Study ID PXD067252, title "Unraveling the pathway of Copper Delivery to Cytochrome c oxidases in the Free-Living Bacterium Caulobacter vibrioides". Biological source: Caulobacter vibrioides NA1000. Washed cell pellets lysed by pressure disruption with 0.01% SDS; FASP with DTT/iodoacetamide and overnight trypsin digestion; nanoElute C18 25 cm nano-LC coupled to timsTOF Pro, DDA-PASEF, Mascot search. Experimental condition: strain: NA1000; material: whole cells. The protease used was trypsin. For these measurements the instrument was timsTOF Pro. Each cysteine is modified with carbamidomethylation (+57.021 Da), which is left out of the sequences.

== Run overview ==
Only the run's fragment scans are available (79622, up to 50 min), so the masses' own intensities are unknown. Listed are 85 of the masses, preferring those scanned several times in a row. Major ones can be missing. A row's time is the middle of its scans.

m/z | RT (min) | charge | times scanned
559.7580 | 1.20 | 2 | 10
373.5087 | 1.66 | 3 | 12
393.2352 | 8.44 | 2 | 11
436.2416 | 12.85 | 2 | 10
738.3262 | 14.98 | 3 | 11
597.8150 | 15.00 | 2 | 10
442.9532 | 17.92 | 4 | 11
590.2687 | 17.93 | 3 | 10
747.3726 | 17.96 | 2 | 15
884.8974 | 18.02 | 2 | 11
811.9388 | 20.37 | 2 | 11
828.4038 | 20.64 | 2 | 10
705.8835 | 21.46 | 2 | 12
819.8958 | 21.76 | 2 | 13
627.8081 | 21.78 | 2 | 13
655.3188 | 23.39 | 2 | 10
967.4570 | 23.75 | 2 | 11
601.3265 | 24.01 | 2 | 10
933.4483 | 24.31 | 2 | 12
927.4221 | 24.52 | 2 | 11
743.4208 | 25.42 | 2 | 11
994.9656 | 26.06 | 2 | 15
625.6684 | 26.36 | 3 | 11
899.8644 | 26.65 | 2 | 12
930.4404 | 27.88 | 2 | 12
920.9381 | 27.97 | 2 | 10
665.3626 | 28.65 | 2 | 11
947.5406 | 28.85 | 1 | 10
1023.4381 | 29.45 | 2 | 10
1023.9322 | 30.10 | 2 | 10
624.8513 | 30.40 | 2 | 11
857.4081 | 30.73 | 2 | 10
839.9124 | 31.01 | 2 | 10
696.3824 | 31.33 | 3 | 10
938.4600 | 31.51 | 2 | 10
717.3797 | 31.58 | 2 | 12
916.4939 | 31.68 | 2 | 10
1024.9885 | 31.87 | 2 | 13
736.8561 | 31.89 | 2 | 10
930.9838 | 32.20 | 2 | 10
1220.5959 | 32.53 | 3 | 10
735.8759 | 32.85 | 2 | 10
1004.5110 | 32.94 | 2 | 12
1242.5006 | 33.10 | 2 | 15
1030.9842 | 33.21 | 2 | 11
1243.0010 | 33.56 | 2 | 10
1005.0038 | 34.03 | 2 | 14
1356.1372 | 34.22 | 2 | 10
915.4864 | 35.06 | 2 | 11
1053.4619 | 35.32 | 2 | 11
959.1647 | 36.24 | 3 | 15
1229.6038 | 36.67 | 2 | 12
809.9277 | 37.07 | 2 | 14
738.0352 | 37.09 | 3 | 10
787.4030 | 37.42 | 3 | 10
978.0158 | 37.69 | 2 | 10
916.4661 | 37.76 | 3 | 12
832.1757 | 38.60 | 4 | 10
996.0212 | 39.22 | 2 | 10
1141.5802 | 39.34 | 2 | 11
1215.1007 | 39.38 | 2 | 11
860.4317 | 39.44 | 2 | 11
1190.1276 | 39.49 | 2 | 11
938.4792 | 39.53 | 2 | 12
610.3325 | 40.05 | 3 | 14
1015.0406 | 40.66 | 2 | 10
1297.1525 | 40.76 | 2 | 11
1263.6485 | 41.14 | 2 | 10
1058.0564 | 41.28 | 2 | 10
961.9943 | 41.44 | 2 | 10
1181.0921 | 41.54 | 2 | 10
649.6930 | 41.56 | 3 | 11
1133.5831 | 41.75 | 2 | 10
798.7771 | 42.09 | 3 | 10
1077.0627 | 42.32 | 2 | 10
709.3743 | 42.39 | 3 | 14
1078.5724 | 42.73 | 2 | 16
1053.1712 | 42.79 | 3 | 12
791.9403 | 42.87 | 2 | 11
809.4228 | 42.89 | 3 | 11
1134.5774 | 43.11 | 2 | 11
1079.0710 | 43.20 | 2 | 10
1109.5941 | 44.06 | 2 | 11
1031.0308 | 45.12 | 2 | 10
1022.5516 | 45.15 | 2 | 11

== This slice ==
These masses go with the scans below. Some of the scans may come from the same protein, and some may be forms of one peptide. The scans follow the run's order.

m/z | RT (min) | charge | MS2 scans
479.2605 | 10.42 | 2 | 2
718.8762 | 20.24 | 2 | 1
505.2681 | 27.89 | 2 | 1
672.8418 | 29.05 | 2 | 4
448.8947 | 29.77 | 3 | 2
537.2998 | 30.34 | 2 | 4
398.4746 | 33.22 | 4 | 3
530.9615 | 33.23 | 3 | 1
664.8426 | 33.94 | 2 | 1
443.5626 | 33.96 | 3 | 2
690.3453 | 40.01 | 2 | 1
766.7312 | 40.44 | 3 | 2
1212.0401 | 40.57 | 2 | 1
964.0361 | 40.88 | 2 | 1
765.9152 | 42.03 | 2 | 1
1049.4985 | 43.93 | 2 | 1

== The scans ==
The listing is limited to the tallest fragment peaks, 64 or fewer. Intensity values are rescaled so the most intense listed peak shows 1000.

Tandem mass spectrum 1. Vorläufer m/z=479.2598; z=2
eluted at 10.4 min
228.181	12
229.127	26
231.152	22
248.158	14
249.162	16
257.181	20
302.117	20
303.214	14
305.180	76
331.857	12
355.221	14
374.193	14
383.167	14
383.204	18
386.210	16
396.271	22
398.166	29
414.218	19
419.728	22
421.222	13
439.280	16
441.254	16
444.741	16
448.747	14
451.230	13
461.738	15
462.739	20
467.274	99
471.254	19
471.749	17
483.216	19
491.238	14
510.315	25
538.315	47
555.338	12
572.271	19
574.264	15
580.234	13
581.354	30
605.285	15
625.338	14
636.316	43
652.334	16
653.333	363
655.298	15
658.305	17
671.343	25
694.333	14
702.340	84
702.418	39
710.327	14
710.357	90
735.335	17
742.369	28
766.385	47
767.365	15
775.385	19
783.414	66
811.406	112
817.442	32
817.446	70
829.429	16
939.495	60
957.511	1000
Peptide: RVPNADGTK
Probability: 0.99
Ions assigned: 228.181: a2, 248.158: y2, 305.180: y3, 398.166: internal PNAD, 467.274: b4, 491.238: y5, 510.315: a5, 538.315: b5, 605.285: y6, 625.338: a6, 636.316: b6-NH3, 653.333: b6, 702.340: y7, 710.357: b7, 783.414: y8-H2O, 811.406: b8, 957.511: parent

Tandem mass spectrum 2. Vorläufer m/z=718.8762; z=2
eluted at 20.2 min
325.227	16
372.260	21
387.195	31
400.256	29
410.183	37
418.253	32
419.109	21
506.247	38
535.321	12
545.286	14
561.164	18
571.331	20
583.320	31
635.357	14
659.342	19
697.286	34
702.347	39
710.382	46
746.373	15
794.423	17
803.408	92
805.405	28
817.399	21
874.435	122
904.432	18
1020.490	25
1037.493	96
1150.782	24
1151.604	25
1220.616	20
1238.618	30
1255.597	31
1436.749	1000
Peptide: KASIYAGSNEIQR
Probability: 0.90
Ions assigned: 372.260: a4, 400.256: b4, 659.342: y5, 746.373: y6, 803.408: y7, 874.435: y8, 1037.493: y9, 1436.749: parent

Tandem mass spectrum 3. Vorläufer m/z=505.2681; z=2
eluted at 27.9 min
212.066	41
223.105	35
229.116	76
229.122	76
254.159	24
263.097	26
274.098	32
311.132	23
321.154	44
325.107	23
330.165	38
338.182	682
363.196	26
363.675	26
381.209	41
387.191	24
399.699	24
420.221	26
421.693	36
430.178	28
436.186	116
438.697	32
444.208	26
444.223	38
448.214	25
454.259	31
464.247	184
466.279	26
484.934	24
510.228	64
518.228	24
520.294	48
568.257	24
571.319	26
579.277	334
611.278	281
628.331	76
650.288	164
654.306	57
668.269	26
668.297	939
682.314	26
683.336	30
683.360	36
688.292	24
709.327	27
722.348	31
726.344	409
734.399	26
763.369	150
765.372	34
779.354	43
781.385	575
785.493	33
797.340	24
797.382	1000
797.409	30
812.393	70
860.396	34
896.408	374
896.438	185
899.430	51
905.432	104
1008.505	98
Peptide: LVAFDTTSR
Probability: 0.99
Ions assigned: 363.196: y3, 363.675: y6^2+, 464.247: y4, 579.277: y5, 726.344: y6, 797.382: y7
Further peaks fit a co-eluting peptide: LDLGTGDYR (2+, m/z 505.25): 338.182: y2, 510.228: y4, 611.278: y5, 668.297: y6, 781.385: y7, 896.408: y8

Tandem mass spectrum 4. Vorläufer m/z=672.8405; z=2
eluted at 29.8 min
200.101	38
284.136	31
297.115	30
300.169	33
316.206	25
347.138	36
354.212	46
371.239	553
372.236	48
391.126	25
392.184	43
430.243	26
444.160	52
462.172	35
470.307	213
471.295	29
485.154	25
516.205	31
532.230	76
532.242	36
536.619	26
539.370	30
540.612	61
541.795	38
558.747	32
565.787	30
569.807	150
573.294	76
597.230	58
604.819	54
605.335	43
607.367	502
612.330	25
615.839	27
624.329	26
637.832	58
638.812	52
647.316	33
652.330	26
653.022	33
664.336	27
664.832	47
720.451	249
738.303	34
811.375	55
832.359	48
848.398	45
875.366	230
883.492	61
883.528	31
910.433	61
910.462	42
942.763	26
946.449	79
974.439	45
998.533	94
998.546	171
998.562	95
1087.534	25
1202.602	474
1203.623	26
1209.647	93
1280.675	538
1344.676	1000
Peptide: AAGM(+15.99)DYLHVPVR
Probability: 0.99
Ions assigned: 200.101: b3, 347.138: b4, 354.212: y3-NH3, 371.239: y3, 391.126: internal AGM(+15.99)D, 392.184: internal DYL, 444.160: b5-H2O, 462.172: b5, 470.307: y4, 573.294: y9^2+, 607.367: y5, 664.336: parent-NH3^2+, 720.451: y6, 738.303: b7, 811.375: b8-CH4SO, 875.366: b8, 883.528: y7, 946.449: a9, 974.439: b9, 998.546: y8, 1202.602: y10, 1344.676: parent

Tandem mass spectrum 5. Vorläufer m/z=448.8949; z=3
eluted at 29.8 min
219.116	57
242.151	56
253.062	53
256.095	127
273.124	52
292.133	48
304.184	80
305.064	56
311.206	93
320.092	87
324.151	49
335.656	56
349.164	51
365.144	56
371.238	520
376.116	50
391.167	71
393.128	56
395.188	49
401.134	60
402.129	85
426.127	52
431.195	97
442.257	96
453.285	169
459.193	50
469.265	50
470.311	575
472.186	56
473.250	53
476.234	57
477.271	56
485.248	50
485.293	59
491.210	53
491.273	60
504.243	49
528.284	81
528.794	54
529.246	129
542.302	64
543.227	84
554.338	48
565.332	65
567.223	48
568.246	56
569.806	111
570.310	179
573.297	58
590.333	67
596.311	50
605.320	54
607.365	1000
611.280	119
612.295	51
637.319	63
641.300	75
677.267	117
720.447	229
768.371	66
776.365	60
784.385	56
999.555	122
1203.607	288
The same neutral mass as scan 4, at another charge and at about the same time. The peaks in common include that scan's y3, y4, y5, y6 and y9^2+.
Peptide: AAGM(+15.99)DYLHVPVR
Probability: 0.99
Ions assigned: 304.184: y5^2+, 320.092: internal GM(+15.99)D, 371.238: y3, 426.127: internal M(+15.99)DY, 442.257: y7^2+, 453.285: y4-NH3, 470.311: y4, 573.297: y9^2+, 590.333: y5-NH3, 605.320: y11-CH4SO^2+, 607.365: y5, 637.319: y11^2+, 720.447: y6

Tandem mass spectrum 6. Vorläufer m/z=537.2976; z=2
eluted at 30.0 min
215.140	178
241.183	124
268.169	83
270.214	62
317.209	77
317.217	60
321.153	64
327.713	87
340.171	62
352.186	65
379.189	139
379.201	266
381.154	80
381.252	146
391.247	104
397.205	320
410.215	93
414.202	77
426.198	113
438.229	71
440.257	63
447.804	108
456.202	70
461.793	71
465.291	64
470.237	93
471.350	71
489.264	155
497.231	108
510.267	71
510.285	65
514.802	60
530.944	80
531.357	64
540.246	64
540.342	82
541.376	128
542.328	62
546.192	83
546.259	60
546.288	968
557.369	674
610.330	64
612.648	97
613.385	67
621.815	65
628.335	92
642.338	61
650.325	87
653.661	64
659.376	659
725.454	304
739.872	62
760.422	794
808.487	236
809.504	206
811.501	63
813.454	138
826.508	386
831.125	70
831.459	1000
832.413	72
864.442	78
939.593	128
Peptide: EIATLGGDIGK
Probability: 0.99
Ions assigned: 215.140: a2, 317.217: y3, 397.205: b4-H2O, 489.264: y5, 510.285: b5-H2O, 546.288: y6, 642.338: b7, 659.376: y7, 760.422: y8, 813.454: y9-H2O, 831.459: y9

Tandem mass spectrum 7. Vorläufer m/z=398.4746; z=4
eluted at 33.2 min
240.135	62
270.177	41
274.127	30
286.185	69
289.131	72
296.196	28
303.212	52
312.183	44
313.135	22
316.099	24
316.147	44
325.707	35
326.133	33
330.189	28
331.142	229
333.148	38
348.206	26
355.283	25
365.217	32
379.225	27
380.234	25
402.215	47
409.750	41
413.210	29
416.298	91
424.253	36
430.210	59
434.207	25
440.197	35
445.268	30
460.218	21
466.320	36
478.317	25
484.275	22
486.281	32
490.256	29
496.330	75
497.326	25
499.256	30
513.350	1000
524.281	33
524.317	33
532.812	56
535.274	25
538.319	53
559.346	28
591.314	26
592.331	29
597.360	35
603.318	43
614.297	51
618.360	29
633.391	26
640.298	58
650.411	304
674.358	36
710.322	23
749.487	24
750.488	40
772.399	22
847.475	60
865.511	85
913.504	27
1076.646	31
Peptide: LCGVPSLDVHPLKR
Probability: 0.99
Ions assigned: 274.127: b2, 286.185: y2-NH3, 303.212: y2, 313.135: b3-H2O, 325.707: y5^2+, 331.142: b3, 402.215: a4, 416.298: y3, 430.210: b4, 496.330: y4-NH3, 513.350: y4, 532.812: y9^2+, 614.297: b6, 633.391: y5-NH3, 650.411: y5, 749.487: y6, 847.475: y7-NH3

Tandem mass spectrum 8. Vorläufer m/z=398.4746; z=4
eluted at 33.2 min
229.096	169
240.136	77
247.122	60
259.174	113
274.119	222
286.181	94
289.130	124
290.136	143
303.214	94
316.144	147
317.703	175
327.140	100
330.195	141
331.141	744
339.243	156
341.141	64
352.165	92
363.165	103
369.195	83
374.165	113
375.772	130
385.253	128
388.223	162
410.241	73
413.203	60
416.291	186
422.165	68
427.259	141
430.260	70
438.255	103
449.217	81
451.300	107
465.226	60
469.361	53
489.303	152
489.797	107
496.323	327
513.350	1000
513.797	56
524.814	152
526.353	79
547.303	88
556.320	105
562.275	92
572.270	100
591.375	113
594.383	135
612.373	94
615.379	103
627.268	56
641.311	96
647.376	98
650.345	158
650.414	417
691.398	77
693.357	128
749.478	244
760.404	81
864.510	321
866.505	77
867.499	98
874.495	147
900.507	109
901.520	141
The same precursor as scan 7 and at about the same time. The peaks in common include that scan's b2, b3, y2, y3, y4, y5 and y6.
Peptide: LCGVPSLDVHPLKR
Probability: 0.99
Ions assigned: 274.119: b2, 303.214: y2, 330.195: y12^4+, 331.141: b3, 413.203: internal PSLD, 416.291: y3, 449.217: internal DVHP, 489.303: y8^2+, 496.323: y4-NH3, 513.350: y4, 650.414: y5, 749.478: y6, 864.510: y7

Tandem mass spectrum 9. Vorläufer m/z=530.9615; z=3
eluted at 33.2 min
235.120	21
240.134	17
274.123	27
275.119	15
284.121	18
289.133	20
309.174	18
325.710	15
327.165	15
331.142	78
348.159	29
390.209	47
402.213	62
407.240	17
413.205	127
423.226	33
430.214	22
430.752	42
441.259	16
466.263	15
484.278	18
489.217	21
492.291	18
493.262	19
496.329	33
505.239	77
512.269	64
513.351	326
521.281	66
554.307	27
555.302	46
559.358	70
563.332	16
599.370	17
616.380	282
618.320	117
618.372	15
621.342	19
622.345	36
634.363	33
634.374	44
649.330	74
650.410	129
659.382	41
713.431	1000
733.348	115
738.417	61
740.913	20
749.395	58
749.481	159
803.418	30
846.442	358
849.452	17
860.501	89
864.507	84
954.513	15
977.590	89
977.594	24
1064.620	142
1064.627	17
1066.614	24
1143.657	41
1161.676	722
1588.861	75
Same neutral mass as scan 7, in a different charge state and at about the same time. Recurring here: that scan's b2, b3, b4, y4, y5, y5^2+ and y6.
Peptide: LCGVPSLDVHPLKR
Probability: 0.99
Ions assigned: 274.123: b2, 325.710: y5^2+, 331.142: b3, 413.205: internal PSLD, 430.214: b4, 496.329: y4-NH3, 512.269: internal PSLDV, 513.351: y4, 649.330: internal PSLDVH, 650.410: y5, 659.382: y12^2+, 749.481: y6, 864.507: y7, 977.590: y8, 1064.620: y9, 1143.657: y10-H2O, 1161.676: y10
Further peaks fit a co-eluting peptide: TLLDIDNTR (2+, m/z 530.78): 390.209: y3, 505.239: y4, 618.320: y5, 733.348: y6

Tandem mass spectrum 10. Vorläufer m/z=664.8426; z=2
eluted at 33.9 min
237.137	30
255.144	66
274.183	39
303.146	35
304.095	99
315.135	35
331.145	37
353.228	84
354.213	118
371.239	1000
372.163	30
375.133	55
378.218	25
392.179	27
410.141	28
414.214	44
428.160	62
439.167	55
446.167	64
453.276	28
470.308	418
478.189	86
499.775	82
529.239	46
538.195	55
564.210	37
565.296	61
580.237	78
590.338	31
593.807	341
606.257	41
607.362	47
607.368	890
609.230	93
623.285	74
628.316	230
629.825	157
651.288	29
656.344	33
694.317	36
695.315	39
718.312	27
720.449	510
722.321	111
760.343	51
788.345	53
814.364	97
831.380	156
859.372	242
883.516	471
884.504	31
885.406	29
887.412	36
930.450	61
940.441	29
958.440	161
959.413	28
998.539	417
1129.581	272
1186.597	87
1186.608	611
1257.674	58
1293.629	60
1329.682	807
Against scan 5, the neutral mass is about 15.99 Da lighter. The peaks in common include that scan's y3, y4, y5 and y6. Shifted by that mass, divided by the ion's charge: scan 5's y9^2+ to 565.296.
Peptide: AAGMDYLHVPVR
Probability: 0.99
Ions assigned: 237.137: internal HV, 274.183: y2, 303.146: a4, 304.095: internal GMD, 331.145: b4, 353.228: y3-H2O, 354.213: y3-NH3, 371.239: y3, 375.133: internal AGMD, 392.179: internal DYL, 410.141: internal MDY, 414.214: internal YLH, 428.160: b5-H2O, 446.167: b5, 453.276: y4-NH3, 470.308: y4, 499.775: y8^2+, 529.239: internal DYLH, 565.296: y9^2+, 590.338: y5-NH3, 593.807: y10^2+, 607.368: y5, 609.230: b6, 694.317: a7, 720.449: y6, 722.321: b7, 831.380: a8, 859.372: b8, 883.516: y7, 930.450: a9, 940.441: b9-H2O, 958.440: b9, 998.539: y8, 1129.581: y9, 1186.608: y10

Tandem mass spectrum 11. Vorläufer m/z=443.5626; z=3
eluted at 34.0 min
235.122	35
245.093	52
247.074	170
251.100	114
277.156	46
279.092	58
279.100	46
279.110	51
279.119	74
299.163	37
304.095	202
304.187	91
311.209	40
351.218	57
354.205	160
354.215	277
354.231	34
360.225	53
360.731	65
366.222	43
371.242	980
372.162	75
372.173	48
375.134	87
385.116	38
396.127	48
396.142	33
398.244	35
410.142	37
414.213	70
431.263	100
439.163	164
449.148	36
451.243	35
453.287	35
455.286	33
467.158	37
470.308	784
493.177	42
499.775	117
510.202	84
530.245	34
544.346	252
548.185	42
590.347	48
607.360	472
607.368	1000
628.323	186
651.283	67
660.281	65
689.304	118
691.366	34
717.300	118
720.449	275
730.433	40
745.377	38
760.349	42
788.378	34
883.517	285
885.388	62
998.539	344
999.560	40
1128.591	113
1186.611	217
The same neutral mass as scan 10, in a different charge state and at about the same time. Recurring here: that scan's y3, y4, y5, y6, y7, y8, y8^2+ and y10.
Peptide: AAGMDYLHVPVR
Probability: 0.99
Ions assigned: 247.074: internal MD, 277.156: internal YL, 279.100: internal DY, 304.095: internal GMD, 304.187: y5^2+, 354.215: y3-NH3, 360.731: y6^2+, 371.242: y3, 375.134: internal AGMD, 414.213: internal YLH, 453.287: y4-NH3, 467.158: internal GMDY, 470.308: y4, 499.775: y8^2+, 590.347: y5-NH3, 607.368: y5, 720.449: y6, 883.517: y7, 998.539: y8, 1186.611: y10

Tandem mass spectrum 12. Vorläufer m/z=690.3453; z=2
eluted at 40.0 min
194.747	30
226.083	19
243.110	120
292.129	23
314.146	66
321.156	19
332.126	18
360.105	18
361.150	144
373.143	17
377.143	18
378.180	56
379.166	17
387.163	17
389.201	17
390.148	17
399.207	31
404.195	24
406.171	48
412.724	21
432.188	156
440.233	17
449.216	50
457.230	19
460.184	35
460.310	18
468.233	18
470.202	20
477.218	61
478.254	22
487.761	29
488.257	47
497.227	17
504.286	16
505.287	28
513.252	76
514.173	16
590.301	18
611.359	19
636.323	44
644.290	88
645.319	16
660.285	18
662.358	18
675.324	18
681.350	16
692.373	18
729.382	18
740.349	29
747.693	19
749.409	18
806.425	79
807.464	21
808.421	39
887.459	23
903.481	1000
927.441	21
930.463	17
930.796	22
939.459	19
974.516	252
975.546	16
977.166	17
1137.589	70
Peptide: GNAYAPGLMNMLK
Probability: 0.99
Ions assigned: 226.083: b3-NH3, 243.110: b3, 378.180: a4, 399.207: internal PGLM, 406.171: b4, 449.216: a5, 460.184: b5-NH3, 477.218: b5, 487.761: y9^2+, 488.257: y4-NH3, 505.287: y4, 513.252: internal PGLMN, 636.323: y5, 644.290: internal PGLMNM, 681.350: parent-H2O^2+, 749.409: y6, 806.425: y7, 903.481: y8, 974.516: y9, 1137.589: y10

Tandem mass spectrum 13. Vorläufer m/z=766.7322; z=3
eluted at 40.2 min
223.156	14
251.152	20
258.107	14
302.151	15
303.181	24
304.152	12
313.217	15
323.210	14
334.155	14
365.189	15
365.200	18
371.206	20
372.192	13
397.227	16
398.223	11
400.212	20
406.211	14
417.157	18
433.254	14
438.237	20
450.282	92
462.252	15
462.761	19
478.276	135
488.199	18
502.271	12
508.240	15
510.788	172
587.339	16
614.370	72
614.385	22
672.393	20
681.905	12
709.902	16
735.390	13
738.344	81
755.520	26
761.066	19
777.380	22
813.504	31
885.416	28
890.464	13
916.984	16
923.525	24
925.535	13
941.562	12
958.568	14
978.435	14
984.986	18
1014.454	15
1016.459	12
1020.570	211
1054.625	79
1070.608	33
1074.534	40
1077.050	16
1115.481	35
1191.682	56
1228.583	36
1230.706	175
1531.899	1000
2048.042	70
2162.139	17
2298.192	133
Peptide: HLSEEAAFETLEQAKPWLAK
Probability: 0.99
Ions assigned: 223.156: a2, 251.152: b2, 334.155: b6^2+, 614.370: y5, 738.344: b7, 761.066: parent-NH3^3+, 813.504: y7, 885.416: b8, 941.562: y8, 1014.454: b9, 1070.608: y9, 1228.583: b11, 2048.042: y18, 2298.192: parent

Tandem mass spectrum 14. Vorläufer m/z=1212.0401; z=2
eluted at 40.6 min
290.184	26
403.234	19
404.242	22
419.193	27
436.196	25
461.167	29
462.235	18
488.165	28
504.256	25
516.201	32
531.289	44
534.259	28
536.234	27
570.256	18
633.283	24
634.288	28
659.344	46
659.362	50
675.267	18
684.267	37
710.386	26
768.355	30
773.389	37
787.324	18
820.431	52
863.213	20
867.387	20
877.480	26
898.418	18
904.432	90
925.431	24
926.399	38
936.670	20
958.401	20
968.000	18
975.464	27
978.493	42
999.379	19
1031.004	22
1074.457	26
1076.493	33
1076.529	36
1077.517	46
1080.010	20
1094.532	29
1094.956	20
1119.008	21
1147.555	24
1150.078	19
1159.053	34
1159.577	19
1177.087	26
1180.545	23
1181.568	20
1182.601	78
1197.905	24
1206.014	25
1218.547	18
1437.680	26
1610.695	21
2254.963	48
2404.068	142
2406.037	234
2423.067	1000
Peptide: AVADFEYEFQM(+15.99)TAMNQQLDR
Probability: 0.90
Ions assigned: 403.234: y3, 531.289: y4, 633.283: b6, 659.344: y5, 773.389: y6, 904.432: y7, 975.464: y8, 1076.529: y9, 1610.695: y13-NH3, 2423.067: parent

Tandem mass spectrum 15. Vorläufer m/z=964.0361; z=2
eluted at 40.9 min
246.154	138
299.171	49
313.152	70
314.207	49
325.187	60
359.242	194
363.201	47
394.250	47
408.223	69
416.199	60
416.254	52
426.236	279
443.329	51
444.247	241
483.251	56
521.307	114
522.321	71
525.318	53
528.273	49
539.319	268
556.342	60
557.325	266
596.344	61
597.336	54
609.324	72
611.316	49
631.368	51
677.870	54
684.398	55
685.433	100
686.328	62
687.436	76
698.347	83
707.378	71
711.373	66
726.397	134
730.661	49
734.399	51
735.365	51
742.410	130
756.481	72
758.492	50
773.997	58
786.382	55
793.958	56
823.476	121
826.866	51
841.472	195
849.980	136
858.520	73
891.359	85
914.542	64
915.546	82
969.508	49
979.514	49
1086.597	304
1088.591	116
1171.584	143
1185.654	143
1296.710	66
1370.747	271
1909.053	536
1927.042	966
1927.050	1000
Peptide: GATLTIGQVN(+0.98)GGTAVNILAR
Probability: 0.85
Ions assigned: 246.154: y2, 299.171: internal IGQ, 325.187: b4-H2O, 359.242: y3, 426.236: b5-H2O, 444.247: b5, 539.319: b6-H2O, 557.325: b6, 596.344: b7-H2O, 685.433: y6, 742.410: b8, 756.481: y7, 823.476: b9-H2O, 841.472: b9, 914.542: y9, 1086.597: y11, 1171.584: b13, 1185.654: y12, 1296.710: y13-NH3, 1370.747: y14, 1927.050: parent

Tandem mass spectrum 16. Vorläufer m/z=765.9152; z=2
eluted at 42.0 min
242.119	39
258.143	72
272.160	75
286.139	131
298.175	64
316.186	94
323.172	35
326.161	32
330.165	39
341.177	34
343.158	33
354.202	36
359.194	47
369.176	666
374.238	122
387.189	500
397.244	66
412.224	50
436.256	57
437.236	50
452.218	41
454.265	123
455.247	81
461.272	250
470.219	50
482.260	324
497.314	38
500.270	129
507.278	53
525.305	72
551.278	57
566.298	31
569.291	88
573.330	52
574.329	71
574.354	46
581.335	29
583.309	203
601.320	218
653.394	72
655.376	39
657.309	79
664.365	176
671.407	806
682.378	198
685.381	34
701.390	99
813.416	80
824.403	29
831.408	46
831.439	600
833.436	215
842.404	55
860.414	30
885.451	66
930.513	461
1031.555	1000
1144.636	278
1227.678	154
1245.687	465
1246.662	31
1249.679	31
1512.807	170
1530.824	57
Peptide: DGITLTVCPLSNLK
Probability: 0.99
Ions assigned: 258.143: a3, 272.160: internal GIT, 286.139: b3, 298.175: internal PLS, 316.186: internal TLT, 359.194: a4, 369.176: b4-H2O, 374.238: y3, 387.189: b4, 461.272: y4, 482.260: b5-H2O, 500.270: b5, 507.278: y9-H2O^2+, 525.305: internal PLSNL, 574.354: y5, 583.309: b6-H2O, 601.320: b6, 653.394: y6-H2O, 671.407: y6, 682.378: b7-H2O, 831.439: y7, 842.404: b8-H2O, 860.414: b8, 930.513: y8, 1031.555: y9, 1144.636: y10, 1227.678: y11-H2O, 1245.687: y11, 1530.824: parent

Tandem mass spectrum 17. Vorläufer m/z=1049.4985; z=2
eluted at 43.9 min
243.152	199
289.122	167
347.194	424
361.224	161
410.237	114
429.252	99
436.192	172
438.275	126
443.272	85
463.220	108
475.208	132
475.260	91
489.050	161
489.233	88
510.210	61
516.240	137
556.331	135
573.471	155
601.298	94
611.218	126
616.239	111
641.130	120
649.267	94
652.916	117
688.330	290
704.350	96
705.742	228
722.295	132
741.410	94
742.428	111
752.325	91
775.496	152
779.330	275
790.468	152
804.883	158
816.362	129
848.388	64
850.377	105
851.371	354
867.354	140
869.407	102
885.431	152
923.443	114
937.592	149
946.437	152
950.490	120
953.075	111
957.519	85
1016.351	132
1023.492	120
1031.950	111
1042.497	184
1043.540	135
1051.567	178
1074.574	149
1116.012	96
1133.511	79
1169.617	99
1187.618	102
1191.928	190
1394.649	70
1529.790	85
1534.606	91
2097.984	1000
Peptide: GIAFDTVM(+15.99)NGLLAGMDEAEK
Probability: 0.90
Ions assigned: 347.194: y3, 704.350: b7, 722.295: y6, 779.330: y7, 850.377: y8, 946.437: y9-NH3, 1394.649: y13, 2097.984: parent

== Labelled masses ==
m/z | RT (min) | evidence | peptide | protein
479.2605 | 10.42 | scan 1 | RVPNADGTK | Acetylornithine deacetylase (A0A0H3CFT4)
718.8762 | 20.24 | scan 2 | KASIYAGSNEIQR | Acyl-CoA dehydrogenase (A0A0H3C9U5)
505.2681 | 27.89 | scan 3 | LVAFDTTSR | Acetylornithine deacetylase (A0A0H3CFT4)
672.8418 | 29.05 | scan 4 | AAGM(+15.99)DYLHVPVR | Phosphatase (A0A0H3C6T6)
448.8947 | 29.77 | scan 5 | AAGM(+15.99)DYLHVPVR | Phosphatase (A0A0H3C6T6)
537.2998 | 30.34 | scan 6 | EIATLGGDIGK | coaD
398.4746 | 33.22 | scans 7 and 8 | LCGVPSLDVHPLKR | CCNA_03284
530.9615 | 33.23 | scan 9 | LCGVPSLDVHPLKR | CCNA_03284
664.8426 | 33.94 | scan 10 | AAGMDYLHVPVR | Phosphatase (A0A0H3C6T6)
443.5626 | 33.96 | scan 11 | AAGMDYLHVPVR | Phosphatase (A0A0H3C6T6)
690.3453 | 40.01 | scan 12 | GNAYAPGLMNMLK | Acyl-CoA dehydrogenase (A0A0H3C9U5)
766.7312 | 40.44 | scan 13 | HLSEEAAFETLEQAKPWLAK | CCNA_03284
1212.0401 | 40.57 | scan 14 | AVADFEYEFQM(+15.99)TAMNQQLDR | coaD
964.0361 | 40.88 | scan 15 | GATLTIGQVN(+0.98)GGTAVNILAR | Acetylornithine deacetylase (A0A0H3CFT4)
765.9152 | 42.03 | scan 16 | DGITLTVCPLSNLK | CCNA_03284
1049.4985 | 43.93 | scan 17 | GIAFDTVM(+15.99)NGLLAGMDEAEK | CCNA_03284

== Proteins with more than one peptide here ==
- Scans 1, 3 and 15: 3 peptides of Acetylornithine deacetylase (CCNA_03746, A0A0H3CFT4). These scans cover residues 19-27, 50-58 and 238-257 of its 391 residues.
- Scans 2 and 12: 2 peptides of Acyl-CoA dehydrogenase (CCNA_02215, A0A0H3C9U5). These scans cover residues 252-264 and 381-393 of its 403 residues.
- Scans 6 and 14: 2 peptides of Phosphopantetheine adenylyltransferase (coaD, B8GVE7). These scans cover residues 94-113 and 136-146 of its 163 residues.
- Scans 7, 8, 9, 13, 16 and 17: 4 peptides of Adenine deaminase (CCNA_03284, B8H3Z4). These scans cover residues 116-135, 150-169 and 245-272 of its 344 residues.